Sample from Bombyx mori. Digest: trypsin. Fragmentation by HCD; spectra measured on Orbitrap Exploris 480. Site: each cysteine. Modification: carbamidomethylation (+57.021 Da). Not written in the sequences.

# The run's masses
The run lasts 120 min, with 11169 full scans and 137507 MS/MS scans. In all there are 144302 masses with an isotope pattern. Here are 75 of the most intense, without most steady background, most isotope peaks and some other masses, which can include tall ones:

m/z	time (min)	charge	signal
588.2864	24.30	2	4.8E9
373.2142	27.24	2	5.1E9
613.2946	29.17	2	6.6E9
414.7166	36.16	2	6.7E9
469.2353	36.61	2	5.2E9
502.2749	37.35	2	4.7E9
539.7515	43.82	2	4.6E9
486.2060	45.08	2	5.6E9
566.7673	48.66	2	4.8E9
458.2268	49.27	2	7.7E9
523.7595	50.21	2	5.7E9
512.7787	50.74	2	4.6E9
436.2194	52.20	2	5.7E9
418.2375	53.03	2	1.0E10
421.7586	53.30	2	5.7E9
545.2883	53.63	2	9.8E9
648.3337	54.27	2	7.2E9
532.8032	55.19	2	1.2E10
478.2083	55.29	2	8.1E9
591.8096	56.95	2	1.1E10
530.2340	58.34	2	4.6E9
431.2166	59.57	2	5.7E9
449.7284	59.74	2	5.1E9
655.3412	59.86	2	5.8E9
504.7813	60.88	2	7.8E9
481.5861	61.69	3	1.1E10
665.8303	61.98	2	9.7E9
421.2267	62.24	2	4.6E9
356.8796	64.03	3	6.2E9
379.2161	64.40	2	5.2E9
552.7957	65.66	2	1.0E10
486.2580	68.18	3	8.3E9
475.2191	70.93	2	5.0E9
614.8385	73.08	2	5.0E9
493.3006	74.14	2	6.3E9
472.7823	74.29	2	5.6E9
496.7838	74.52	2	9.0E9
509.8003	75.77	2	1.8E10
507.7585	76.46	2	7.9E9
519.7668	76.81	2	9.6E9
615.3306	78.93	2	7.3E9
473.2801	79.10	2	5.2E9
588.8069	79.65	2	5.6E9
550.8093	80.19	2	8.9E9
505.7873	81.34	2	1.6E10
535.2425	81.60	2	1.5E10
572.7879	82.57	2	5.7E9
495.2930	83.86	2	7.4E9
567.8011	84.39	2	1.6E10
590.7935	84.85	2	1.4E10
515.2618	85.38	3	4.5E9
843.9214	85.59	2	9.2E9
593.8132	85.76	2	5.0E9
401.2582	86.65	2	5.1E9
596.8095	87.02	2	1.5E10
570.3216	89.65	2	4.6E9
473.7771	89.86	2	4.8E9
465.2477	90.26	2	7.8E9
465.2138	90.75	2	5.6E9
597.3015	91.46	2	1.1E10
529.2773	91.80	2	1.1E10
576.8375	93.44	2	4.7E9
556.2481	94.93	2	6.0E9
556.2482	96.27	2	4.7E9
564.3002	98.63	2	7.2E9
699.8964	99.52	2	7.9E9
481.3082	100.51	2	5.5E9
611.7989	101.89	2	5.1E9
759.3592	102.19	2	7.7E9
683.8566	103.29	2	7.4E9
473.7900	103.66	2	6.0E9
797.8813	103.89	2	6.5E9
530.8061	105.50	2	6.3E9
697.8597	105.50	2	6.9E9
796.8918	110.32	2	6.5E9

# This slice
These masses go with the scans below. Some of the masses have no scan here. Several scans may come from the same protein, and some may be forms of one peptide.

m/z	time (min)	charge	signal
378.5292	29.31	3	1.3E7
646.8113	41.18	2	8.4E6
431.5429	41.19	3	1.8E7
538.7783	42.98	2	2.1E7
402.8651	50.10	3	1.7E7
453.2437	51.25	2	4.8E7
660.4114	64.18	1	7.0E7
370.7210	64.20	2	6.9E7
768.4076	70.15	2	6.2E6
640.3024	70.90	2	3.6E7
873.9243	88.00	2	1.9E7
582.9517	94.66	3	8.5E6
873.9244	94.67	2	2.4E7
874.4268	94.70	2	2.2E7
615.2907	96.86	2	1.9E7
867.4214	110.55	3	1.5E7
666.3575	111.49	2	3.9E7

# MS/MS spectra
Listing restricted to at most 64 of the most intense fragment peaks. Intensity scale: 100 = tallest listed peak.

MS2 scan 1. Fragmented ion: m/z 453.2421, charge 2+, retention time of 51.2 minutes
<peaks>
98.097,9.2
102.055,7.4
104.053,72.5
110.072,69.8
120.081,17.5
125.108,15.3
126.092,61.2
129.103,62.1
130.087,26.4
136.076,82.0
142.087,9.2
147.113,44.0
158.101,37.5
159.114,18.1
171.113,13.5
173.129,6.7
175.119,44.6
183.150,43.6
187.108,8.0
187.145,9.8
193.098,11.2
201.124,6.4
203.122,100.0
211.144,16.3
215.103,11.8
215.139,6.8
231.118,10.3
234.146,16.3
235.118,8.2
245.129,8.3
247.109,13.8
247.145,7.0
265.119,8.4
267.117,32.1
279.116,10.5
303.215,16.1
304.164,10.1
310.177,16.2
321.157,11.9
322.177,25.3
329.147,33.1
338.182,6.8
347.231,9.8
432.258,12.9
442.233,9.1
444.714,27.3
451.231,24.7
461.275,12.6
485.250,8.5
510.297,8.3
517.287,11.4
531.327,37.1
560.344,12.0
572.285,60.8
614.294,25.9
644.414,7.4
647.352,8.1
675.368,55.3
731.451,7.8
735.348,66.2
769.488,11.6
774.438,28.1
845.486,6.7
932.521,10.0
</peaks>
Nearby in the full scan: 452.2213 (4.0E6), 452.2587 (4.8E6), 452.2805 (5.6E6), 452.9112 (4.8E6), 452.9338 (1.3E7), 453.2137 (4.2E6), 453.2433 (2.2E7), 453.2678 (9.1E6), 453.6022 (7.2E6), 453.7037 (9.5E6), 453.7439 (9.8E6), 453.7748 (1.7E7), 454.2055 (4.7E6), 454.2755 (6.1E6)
Candidate: MVDVNLSK
P(correct): 99%
Next best: nothing close
Source protein: Glutathione S-transferase 10 (100141446, B0LB15)
Interpreted peaks:
104.053,immonium M
129.103,y1-H2O
130.087,y1-NH3
147.113,y1
203.122,a2
231.118,b2
234.146,y2
329.147,DVN internal
347.231,y3
442.233,DVNL internal
461.275,y4
560.344,y5
675.368,y6
774.438,y7
Likely interfering peptide: IPITSNSIVEKR/3 at m/z 452.93, with y1 175.119, b2 211.144, y2 303.215, y3 432.258, y4 531.327, y5 644.414, y7 845.486, y8 932.521

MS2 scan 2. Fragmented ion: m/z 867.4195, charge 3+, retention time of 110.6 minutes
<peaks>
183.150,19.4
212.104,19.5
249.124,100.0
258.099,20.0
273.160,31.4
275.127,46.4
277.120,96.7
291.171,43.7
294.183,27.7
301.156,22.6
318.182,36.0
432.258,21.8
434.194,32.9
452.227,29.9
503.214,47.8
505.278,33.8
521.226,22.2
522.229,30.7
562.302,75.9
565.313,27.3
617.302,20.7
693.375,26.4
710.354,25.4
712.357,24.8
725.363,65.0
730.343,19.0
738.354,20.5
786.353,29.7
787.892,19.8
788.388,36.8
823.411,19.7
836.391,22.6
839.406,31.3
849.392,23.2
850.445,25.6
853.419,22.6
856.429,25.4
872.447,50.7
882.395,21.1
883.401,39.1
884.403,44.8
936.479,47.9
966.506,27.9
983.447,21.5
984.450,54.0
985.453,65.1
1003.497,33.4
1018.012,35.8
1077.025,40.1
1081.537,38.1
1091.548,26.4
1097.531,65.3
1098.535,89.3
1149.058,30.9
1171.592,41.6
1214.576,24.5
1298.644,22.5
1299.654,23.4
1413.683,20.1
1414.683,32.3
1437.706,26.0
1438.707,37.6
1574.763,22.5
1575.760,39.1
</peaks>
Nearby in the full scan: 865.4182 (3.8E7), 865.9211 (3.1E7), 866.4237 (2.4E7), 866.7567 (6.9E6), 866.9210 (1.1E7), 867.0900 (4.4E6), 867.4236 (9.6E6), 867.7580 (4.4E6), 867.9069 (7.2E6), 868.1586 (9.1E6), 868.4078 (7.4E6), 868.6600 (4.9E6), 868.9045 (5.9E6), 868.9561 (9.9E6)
Candidate: no confident match

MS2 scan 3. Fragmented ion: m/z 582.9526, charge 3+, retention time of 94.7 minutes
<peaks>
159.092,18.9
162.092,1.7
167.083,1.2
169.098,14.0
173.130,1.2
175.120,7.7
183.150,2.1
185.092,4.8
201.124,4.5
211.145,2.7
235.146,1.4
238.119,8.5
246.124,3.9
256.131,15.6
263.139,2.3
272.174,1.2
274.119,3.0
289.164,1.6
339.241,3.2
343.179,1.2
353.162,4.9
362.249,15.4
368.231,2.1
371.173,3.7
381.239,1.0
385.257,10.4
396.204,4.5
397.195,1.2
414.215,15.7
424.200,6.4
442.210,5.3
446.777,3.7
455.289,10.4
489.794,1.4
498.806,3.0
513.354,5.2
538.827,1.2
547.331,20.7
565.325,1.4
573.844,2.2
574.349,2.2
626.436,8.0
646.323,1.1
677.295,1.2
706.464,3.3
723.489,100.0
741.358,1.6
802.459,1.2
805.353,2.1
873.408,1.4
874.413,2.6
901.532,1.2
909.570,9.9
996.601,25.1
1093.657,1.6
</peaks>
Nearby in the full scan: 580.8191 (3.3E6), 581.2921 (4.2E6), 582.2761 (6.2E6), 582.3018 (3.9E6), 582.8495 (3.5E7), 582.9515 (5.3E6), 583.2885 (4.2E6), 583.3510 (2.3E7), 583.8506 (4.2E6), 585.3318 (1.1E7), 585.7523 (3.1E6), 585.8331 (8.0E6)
Candidate: LSPALSELMGAEEM[Oxidation]PR
P(correct): 90%
Next best: nothing close
Source protein: Upstream activation factor subunit spp27 (A0A8R1WPH4)
Interpreted peaks:
173.130,a2
175.120,y1
201.124,b2
272.174,y2
677.295,y5
741.358,y7-CH4SO
805.353,y7

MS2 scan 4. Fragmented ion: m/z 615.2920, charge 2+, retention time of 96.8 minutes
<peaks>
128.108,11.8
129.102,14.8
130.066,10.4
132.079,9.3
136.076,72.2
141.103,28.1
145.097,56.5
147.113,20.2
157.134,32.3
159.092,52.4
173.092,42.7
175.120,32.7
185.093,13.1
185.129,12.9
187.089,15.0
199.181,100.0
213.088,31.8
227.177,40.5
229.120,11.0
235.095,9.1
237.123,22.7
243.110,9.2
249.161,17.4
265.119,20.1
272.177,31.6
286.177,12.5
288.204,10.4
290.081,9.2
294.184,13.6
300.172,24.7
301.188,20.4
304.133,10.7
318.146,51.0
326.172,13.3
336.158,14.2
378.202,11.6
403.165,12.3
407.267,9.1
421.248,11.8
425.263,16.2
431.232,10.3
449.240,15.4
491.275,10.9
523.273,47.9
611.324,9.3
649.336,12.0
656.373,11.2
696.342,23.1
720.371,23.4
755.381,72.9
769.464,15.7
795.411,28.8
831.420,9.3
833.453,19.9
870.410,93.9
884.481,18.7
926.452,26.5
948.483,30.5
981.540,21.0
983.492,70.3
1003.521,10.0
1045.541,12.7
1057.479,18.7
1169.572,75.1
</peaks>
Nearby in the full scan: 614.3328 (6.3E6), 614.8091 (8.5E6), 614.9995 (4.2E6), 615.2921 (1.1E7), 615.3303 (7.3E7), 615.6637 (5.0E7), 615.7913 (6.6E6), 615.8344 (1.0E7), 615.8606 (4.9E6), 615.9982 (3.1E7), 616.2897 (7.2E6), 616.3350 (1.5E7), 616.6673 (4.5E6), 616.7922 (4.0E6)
Candidate: TAMMVCELFK
P(correct): 99%
Next best: nothing close
Source protein: Glutathione S-transferase 10 (100141446, B0LB15)
Interpreted peaks:
129.102,y1-H2O
145.097,a2
147.113,y1
173.092,b2
294.184,y2
304.133,b3
407.267,y3
696.342,y5
795.411,y6
926.452,y7
Likely interfering peptide: ILATYIWIDGSGEHLR/3 at m/z 615.33, with y1 175.120, b2 227.177, y2 288.204, y3 425.263, y5 611.324, y7 755.381, y8 870.410, y9 983.492, y10 1169.572

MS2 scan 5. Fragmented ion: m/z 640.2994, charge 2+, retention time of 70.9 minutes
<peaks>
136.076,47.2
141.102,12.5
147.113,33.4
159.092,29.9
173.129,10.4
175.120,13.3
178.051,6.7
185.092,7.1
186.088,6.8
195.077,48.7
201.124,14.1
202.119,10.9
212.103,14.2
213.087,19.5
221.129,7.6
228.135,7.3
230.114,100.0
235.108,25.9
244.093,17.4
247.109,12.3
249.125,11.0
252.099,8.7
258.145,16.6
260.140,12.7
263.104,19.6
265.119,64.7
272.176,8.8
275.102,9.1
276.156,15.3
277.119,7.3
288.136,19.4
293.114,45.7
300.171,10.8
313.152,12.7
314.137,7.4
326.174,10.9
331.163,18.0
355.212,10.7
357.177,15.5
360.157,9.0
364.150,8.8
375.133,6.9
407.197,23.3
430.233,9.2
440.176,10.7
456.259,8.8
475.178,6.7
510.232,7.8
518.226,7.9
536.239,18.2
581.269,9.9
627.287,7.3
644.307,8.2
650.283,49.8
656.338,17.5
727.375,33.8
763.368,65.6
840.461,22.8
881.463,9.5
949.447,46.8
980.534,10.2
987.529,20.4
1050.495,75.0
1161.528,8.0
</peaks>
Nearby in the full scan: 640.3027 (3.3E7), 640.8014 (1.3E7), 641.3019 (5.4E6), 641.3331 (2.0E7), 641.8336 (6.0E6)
Candidate: TQTWLNEMEK
P(correct): 90%
Next best: nothing close
Source protein: Glutathione S-transferase 10 (100141446, B0LB15)
Interpreted peaks:
147.113,y1
159.092,immonium W
202.119,a2
212.103,b2-H2O
213.087,b2-NH3
228.135,LN internal
230.114,b2
244.093,NE internal
258.145,y2-H2O
260.140,TW-CO internal
272.176,WL-CO internal
276.156,y2
288.136,TW internal
300.171,WL internal
313.152,b3-H2O
314.137,b3-NH3
331.163,b3
357.177,LNE internal
375.133,NEM internal
407.197,y3
518.226,y4-H2O
536.239,y4
581.269,y9-NH3²⁺
650.283,y5
763.368,y6
949.447,y7
1050.495,y8
1161.528,y9-NH3

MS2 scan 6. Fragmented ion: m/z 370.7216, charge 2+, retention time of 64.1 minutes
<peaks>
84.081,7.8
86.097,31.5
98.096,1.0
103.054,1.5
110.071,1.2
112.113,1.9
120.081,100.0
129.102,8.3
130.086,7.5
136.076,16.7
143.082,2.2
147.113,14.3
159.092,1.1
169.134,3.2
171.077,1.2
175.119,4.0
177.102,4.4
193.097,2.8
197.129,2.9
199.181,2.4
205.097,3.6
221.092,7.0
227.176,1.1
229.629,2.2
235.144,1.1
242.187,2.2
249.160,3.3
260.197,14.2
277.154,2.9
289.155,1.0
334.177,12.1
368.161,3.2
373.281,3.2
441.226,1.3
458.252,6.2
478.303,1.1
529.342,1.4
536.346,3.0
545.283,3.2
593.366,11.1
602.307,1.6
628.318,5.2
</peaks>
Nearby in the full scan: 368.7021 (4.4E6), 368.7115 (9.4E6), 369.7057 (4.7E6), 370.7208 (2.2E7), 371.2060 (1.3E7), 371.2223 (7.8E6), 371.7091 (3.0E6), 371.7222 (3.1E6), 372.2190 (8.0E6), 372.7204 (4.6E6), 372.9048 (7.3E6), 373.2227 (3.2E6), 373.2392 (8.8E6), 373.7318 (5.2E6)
Candidate: no reliable match

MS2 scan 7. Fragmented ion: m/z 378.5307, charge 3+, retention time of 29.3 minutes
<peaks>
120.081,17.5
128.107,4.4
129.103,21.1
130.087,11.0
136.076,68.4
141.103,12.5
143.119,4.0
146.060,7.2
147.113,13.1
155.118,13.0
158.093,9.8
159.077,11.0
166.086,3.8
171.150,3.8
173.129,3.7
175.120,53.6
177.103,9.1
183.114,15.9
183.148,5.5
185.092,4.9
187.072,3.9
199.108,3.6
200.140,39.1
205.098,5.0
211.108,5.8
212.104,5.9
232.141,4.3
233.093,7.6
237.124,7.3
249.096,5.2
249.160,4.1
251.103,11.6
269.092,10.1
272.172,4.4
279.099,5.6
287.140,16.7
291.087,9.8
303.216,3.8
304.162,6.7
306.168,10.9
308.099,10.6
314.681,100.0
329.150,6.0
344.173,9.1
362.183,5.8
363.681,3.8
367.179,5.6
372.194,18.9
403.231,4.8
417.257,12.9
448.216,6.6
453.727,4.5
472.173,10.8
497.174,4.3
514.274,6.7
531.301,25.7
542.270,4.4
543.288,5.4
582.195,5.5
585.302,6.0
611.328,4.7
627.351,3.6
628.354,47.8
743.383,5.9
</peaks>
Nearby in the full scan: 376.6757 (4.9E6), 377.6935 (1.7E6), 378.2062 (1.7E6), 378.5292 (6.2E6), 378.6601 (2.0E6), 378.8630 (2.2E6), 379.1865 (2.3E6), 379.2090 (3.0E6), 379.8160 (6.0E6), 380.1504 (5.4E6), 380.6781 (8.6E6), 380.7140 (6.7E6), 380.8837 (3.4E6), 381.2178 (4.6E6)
Candidate: NLYDPNNKR
P(correct): 90%
Next best: nothing close
Source protein: Upstream activation factor subunit spp27 (A0A8R1WPH4)
Interpreted peaks:
136.076,immonium Y
158.093,y1-NH3
175.120,y1
200.140,a2
211.108,b2-NH3
212.104,PN internal
251.103,YD-CO internal
279.099,YD internal
303.216,y2
306.168,y5-NH3²⁺
314.681,y5²⁺
363.681,y6-NH3²⁺
372.194,y6²⁺
417.257,y3
453.727,y7²⁺
514.274,y4-NH3
531.301,y4
611.328,y5-NH3
628.354,y5
743.383,y6

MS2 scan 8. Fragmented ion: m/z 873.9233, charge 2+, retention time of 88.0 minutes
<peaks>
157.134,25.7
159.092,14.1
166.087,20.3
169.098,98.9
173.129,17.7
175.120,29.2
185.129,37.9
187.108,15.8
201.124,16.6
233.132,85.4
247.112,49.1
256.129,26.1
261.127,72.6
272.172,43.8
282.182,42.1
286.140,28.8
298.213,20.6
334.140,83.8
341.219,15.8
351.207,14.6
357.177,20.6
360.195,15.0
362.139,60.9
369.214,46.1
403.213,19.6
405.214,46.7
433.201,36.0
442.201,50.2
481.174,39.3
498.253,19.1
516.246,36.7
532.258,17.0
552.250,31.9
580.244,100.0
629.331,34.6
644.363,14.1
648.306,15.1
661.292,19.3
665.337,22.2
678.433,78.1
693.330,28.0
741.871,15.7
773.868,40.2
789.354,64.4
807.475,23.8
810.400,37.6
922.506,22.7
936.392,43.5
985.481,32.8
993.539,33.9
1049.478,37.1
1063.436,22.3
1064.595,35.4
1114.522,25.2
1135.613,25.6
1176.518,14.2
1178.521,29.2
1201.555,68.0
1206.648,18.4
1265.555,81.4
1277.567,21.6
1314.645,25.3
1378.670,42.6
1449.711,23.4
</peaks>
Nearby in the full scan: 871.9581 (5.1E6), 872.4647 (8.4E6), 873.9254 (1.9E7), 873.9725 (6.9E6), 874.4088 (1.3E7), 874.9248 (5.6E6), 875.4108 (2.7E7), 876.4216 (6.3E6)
The same neutral mass as scan 3, at another charge, but 7 min earlier. A modification may sit on another residue here, which would move the fragments between the two sites. Shared peaks include scan 3's b2, y1 and y2.
Candidate: LSPALSELM[Oxidation]GAEEMPR
P(correct): 99%
Next best: nothing close
Source protein: Upstream activation factor subunit spp27 (A0A8R1WPH4)
Interpreted peaks:
173.129,a2
175.120,y1
201.124,b2
256.129,SPA internal
272.172,y2
282.182,PAL internal
341.219,a4
351.207,b4-H2O
369.214,b4
403.213,y3
498.253,PALSE internal
532.258,y4
741.871,y14-CH4SO²⁺
773.868,y14²⁺
789.354,y7
936.392,y8
985.481,y9-CH4SO
1049.478,y9
1114.522,y10-CH4SO
1178.521,y10
1201.555,y11-CH4SO
1265.555,y11
1314.645,y12-CH4SO
Likely interfering peptide: ALLAGDAAAADEPPPLVR/2 at m/z 873.97, with b2 185.129, b3 298.213, y6 678.433, y7 807.475, y8 922.506, y9 993.539, y11 1135.613, y12 1206.648

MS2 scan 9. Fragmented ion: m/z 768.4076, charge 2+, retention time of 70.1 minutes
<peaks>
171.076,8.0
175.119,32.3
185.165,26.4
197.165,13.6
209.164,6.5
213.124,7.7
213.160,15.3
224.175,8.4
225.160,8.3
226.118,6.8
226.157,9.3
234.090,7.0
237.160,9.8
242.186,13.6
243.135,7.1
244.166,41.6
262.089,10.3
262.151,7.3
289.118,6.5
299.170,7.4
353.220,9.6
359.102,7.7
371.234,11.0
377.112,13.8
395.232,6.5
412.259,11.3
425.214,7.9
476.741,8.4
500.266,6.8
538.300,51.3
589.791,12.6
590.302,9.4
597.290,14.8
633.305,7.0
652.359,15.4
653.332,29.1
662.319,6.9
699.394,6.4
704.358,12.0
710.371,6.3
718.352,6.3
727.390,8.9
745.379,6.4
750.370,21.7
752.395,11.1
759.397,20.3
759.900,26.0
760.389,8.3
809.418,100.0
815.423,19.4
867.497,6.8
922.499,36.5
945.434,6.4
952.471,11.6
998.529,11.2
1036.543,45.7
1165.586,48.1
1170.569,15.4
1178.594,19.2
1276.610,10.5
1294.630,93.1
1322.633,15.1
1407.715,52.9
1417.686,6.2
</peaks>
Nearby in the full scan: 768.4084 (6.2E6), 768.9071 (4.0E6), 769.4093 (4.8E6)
Candidate: KLEENLGVDLYSR
P(correct): 99%
Next best: nothing close
Source protein: Upstream activation factor subunit spp27 (A0A8R1WPH4)
Interpreted peaks:
175.119,y1
224.175,b2-H2O
225.160,b2-NH3
242.186,b2
243.135,LE internal
262.151,y2
353.220,b3-H2O
371.234,b3
425.214,y3
500.266,b4
538.300,y4
597.290,b5-NH3
653.332,y5
704.358,y12²⁺
710.371,b6-NH3
752.395,y6
759.397,parent-H2O²⁺
759.900,parent-NH3²⁺
809.418,y7
922.499,y8
1036.543,y9
1165.586,y10
1276.610,y11-H2O
1294.630,y11
1407.715,y12

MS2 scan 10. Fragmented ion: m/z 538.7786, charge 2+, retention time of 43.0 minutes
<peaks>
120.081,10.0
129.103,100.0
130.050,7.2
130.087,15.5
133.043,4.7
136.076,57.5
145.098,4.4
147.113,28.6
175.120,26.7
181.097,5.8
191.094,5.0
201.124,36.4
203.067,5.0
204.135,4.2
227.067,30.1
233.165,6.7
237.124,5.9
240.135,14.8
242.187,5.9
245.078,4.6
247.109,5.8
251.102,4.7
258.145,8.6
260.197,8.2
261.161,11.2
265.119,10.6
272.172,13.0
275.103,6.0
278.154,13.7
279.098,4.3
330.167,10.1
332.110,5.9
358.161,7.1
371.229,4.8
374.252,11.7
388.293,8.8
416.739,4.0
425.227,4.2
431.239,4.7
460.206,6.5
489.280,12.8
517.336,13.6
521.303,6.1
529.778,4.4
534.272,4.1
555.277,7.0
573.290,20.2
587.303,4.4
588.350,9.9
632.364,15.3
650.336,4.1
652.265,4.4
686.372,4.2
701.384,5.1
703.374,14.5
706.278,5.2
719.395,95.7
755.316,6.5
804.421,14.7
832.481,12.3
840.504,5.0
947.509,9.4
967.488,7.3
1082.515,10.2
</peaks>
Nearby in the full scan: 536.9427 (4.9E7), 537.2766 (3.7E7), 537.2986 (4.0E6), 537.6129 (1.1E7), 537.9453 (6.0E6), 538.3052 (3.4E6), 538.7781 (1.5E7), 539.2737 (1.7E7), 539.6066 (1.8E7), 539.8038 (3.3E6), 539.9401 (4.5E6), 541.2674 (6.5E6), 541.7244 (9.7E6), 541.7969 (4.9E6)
Candidate: [Acetyl]-SDISDEKLK
P(correct): 99%
Next best: nothing close
Source protein: Upstream activation factor subunit spp27 (A0A8R1WPH4)
Interpreted peaks:
129.103,y1-H2O
130.050,b1
130.087,y1-NH3
147.113,y1
227.067,b2-H2O
242.187,y2-H2O
245.078,b2
260.197,y2
330.167,a3
332.110,SDE internal
358.161,b3
371.229,EKL internal
388.293,y3
416.739,y7²⁺
460.206,SDEK internal
517.336,y4
529.778,parent-H2O²⁺
632.364,y5
701.384,y6-H2O
719.395,y6
832.481,y7
947.509,y8

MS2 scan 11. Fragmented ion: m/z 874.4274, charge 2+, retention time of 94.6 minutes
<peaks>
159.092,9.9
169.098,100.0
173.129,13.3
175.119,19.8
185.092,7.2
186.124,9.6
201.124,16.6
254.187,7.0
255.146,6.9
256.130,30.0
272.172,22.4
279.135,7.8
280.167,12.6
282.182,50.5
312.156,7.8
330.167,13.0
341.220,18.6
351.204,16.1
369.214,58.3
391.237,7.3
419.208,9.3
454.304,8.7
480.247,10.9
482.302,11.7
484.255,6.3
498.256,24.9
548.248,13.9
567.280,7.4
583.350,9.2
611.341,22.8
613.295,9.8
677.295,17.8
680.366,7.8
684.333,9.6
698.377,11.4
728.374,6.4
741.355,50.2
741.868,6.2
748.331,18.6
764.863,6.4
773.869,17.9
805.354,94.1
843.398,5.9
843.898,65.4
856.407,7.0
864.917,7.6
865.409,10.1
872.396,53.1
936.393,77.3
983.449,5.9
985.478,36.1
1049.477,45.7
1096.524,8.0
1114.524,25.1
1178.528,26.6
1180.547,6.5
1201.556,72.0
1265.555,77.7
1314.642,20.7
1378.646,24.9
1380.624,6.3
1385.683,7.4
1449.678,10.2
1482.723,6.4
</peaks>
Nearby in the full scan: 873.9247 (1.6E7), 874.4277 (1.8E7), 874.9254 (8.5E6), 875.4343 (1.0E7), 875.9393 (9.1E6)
Candidate: LSPALSELMGAEEM[Oxidation]PR as its M+1 isotope
P(correct): 99%
Next best: nothing close
Source protein: Upstream activation factor subunit spp27 (A0A8R1WPH4)
Interpreted peaks:
169.098,PA internal
173.129,a2
175.119,y1
185.092,SP internal
201.124,b2
255.146,y2-NH3
256.130,SPA internal
272.172,y2
280.167,b3-H2O
282.182,PAL internal
312.156,LSE-H2O internal
330.167,LSE internal
341.220,a4
351.204,b4-H2O
369.214,b4
419.208,y3
454.304,a5
482.302,b5
484.255,y4-CH4SO
498.256,PALSE internal
548.248,y4
611.341,PALSEL internal
613.295,y5-CH4SO
677.295,y5
680.366,b7-H2O
684.333,y6-CH4SO
698.377,b7
741.355,y7-CH4SO
741.868,y14-CH4SO²⁺
748.331,y6
764.863,y14-H2O²⁺
773.869,y14²⁺
805.354,y7
864.917,parent-H2O²⁺
865.409,parent-NH3²⁺
872.396,y8-CH4SO
936.393,y8
985.478,y9-CH4SO
1049.477,y9
1114.524,y10-CH4SO
1178.528,y10
1201.556,y11-CH4SO
1265.555,y11
1314.642,y12-CH4SO
1378.646,y12
1385.683,y13-CH4SO
1449.678,y13
1482.723,y14-CH4SO

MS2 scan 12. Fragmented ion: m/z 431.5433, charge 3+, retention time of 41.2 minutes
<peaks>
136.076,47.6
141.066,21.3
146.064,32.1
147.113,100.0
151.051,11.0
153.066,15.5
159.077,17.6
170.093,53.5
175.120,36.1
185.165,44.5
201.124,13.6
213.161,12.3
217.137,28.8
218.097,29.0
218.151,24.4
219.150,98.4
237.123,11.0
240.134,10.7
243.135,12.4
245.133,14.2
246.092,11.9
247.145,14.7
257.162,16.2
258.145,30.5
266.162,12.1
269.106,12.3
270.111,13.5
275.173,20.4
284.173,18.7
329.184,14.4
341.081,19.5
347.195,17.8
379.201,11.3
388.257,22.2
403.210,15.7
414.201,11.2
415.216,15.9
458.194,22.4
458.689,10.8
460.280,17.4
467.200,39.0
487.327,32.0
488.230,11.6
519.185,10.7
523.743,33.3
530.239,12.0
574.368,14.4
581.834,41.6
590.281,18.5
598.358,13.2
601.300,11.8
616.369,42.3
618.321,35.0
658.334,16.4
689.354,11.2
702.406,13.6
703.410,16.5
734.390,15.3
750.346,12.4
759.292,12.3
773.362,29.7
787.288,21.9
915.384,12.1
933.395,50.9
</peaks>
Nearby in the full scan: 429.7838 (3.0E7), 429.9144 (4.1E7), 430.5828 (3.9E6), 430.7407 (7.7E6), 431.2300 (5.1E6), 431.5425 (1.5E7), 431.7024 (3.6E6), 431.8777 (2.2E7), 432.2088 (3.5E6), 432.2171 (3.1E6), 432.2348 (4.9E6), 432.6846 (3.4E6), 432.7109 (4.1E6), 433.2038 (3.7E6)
Candidate: FVICDKDMHK
P(correct): 99%
Next best: nothing close
Source protein: Upstream activation factor subunit spp27 (A0A8R1WPH4)
Interpreted peaks:
147.113,y1
219.150,a2
247.145,b2
266.162,y2-H2O
284.173,y2
415.216,y3
458.194,y7-H2O²⁺
458.689,y7-NH3²⁺
467.200,y7²⁺
519.185,CDKD internal
523.743,y8²⁺
530.239,y4
658.334,y5
773.362,y6
915.384,y7-H2O
933.395,y7

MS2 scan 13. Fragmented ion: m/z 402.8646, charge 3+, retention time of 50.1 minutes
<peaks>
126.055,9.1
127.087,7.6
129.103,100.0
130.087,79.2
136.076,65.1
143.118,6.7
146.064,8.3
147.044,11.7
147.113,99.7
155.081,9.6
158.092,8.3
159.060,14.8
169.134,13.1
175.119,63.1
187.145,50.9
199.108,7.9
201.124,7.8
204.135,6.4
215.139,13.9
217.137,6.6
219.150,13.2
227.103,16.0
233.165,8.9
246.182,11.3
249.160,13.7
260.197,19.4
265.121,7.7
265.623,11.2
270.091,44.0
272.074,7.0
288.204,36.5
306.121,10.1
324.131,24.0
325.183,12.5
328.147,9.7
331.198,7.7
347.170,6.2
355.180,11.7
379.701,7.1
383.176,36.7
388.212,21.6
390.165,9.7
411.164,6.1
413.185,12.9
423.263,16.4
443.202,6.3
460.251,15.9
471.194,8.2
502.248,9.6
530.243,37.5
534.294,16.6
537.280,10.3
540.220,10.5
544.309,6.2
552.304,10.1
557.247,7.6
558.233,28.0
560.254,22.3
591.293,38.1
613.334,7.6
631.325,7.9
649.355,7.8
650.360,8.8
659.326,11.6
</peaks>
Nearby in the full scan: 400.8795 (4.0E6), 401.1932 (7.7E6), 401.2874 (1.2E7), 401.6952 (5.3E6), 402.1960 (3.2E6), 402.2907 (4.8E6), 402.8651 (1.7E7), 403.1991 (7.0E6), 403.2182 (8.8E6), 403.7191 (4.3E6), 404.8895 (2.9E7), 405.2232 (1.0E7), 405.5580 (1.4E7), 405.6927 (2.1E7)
Candidate: GEHFSPEYLK
P(correct): 99%
Next best: nothing close
Source protein: Glutathione S-transferase 10 (100141446, B0LB15)
Interpreted peaks:
129.103,y1-H2O
130.087,y1-NH3
136.076,immonium Y
147.113,y1
260.197,y2
306.121,b3-H2O
324.131,b3
325.183,y5²⁺
328.147,b6²⁺
390.165,PEY internal
423.263,y3
502.248,y8-NH3²⁺
534.294,y4-H2O
540.220,b5-H2O
552.304,y4
558.233,b5
649.355,y5

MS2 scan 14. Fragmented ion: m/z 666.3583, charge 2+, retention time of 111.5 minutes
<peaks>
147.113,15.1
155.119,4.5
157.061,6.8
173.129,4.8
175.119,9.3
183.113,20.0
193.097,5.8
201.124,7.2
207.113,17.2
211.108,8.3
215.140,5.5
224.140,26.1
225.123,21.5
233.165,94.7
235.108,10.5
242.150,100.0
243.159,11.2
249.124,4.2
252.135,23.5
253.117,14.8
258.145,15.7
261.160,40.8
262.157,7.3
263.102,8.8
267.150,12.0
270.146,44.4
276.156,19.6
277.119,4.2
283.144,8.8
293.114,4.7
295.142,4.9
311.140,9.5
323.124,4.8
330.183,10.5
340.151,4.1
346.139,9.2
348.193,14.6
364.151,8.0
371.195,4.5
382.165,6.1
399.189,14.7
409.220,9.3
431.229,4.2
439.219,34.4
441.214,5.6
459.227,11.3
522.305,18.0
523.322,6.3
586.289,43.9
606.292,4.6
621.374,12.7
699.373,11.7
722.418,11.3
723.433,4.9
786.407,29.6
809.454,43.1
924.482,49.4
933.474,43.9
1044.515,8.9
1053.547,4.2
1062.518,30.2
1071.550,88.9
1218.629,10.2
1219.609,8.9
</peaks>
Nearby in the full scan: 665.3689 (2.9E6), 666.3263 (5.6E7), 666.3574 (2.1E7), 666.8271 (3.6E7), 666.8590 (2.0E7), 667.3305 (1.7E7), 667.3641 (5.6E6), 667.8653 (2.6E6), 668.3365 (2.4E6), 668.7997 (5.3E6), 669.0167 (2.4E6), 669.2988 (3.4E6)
Candidate: LFFDSTVLFSR
P(correct): 90%
Next best: nothing close
Source protein: Glutathione S-transferase 10 (100141446, B0LB15)
Interpreted peaks:
175.119,y1
233.165,a2
261.160,b2
330.183,LFS-H2O internal
348.193,LFS internal
409.220,y3
522.305,y4
621.374,y5
722.418,y6
809.454,y7
924.482,y8
1053.547,y9-H2O
1071.550,y9
1218.629,y10

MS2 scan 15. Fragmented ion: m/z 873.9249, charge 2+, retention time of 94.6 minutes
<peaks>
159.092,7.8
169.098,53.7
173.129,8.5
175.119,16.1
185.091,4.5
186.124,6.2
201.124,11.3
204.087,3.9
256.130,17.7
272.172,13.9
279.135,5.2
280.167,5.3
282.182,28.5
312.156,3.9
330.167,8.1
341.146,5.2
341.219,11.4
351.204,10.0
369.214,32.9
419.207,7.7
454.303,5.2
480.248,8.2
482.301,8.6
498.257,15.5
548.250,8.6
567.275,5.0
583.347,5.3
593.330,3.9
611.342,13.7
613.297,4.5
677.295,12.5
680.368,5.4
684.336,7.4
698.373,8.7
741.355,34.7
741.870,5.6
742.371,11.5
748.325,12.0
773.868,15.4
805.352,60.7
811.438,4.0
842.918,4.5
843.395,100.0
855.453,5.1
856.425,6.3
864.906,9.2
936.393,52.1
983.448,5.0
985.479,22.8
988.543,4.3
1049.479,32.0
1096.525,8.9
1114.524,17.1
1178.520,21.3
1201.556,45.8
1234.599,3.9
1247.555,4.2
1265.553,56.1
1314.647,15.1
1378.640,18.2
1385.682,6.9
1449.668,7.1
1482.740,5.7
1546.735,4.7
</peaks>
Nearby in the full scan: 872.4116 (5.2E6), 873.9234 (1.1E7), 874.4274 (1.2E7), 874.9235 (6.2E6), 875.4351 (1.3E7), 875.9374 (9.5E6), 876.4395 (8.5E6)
The same neutral mass as scan 3, in a different charge state and at about the same time. Shared peaks include scan 3's b2, y1, y2, y5 and y7.
Candidate: LSPALSELMGAEEM[Oxidation]PR
P(correct): 99%
Next best: nothing close
Source protein: Upstream activation factor subunit spp27 (A0A8R1WPH4)
Interpreted peaks:
169.098,PA internal
173.129,a2
175.119,y1
185.091,SP internal
201.124,b2
256.130,SPA internal
272.172,y2
280.167,b3-H2O
282.182,PAL internal
312.156,LSE-H2O internal
330.167,LSE internal
341.219,a4
351.204,b4-H2O
369.214,b4
419.207,y3
454.303,a5
482.301,b5
498.257,PALSE internal
548.250,y4
611.342,PALSEL internal
613.297,y5-CH4SO
677.295,y5
680.368,b7-H2O
684.336,y6-CH4SO
698.373,b7
741.355,y7-CH4SO
741.870,y14-CH4SO²⁺
748.325,y6
773.868,y14²⁺
805.352,y7
936.393,y8
985.479,y9-CH4SO
1049.479,y9
1114.524,y10-CH4SO
1178.520,y10
1201.556,y11-CH4SO
1265.553,y11
1378.640,y12
1385.682,y13-CH4SO
1449.668,y13
1546.735,y14

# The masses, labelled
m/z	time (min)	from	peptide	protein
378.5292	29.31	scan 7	NLYDPNNKR	Upstream activation factor subunit spp27 (A0A8R1WPH4)
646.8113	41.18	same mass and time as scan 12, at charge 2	FVICDKDMHK	Upstream activation factor subunit spp27 (A0A8R1WPH4)
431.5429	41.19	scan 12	FVICDKDMHK	Upstream activation factor subunit spp27 (A0A8R1WPH4)
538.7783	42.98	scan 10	[Acetyl]-SDISDEKLK	Upstream activation factor subunit spp27 (A0A8R1WPH4)
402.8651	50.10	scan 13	GEHFSPEYLK	Glutathione S-transferase 10 (B0LB15)
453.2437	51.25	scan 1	MVDVNLSK	Glutathione S-transferase 10 (B0LB15)
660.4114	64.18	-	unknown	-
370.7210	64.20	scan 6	unknown	-
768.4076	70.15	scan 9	KLEENLGVDLYSR	Upstream activation factor subunit spp27 (A0A8R1WPH4)
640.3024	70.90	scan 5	TQTWLNEMEK	Glutathione S-transferase 10 (B0LB15)
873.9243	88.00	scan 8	LSPALSELM[Oxidation]GAEEMPR	Upstream activation factor subunit spp27 (A0A8R1WPH4)
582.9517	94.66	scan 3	LSPALSELMGAEEM[Oxidation]PR	Upstream activation factor subunit spp27 (A0A8R1WPH4)
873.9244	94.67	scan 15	LSPALSELMGAEEM[Oxidation]PR	Upstream activation factor subunit spp27 (A0A8R1WPH4)
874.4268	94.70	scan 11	LSPALSELMGAEEM[Oxidation]PR as its M+1 isotope	Upstream activation factor subunit spp27 (A0A8R1WPH4)
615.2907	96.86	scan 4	TAMMVCELFK	Glutathione S-transferase 10 (B0LB15)
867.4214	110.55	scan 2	unknown	-
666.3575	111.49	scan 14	LFFDSTVLFSR	Glutathione S-transferase 10 (B0LB15)

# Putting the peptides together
- Scans 1, 4, 5, 13 and 14: 5 peptides of Glutathione S-transferase 10 (100141446, B0LB15). These scans cover residues 16-25, 30-47, 99-109 and 183-192 of its 217 residues.
- Scans 3, 7, 8, 9, 10, 11, 12 and 15: 5 peptides of Upstream activation factor subunit spp27 (A0A8R1WPH4). These scans cover residues 2-10, 33-45, 144-159 and 174-192 of its 214 residues.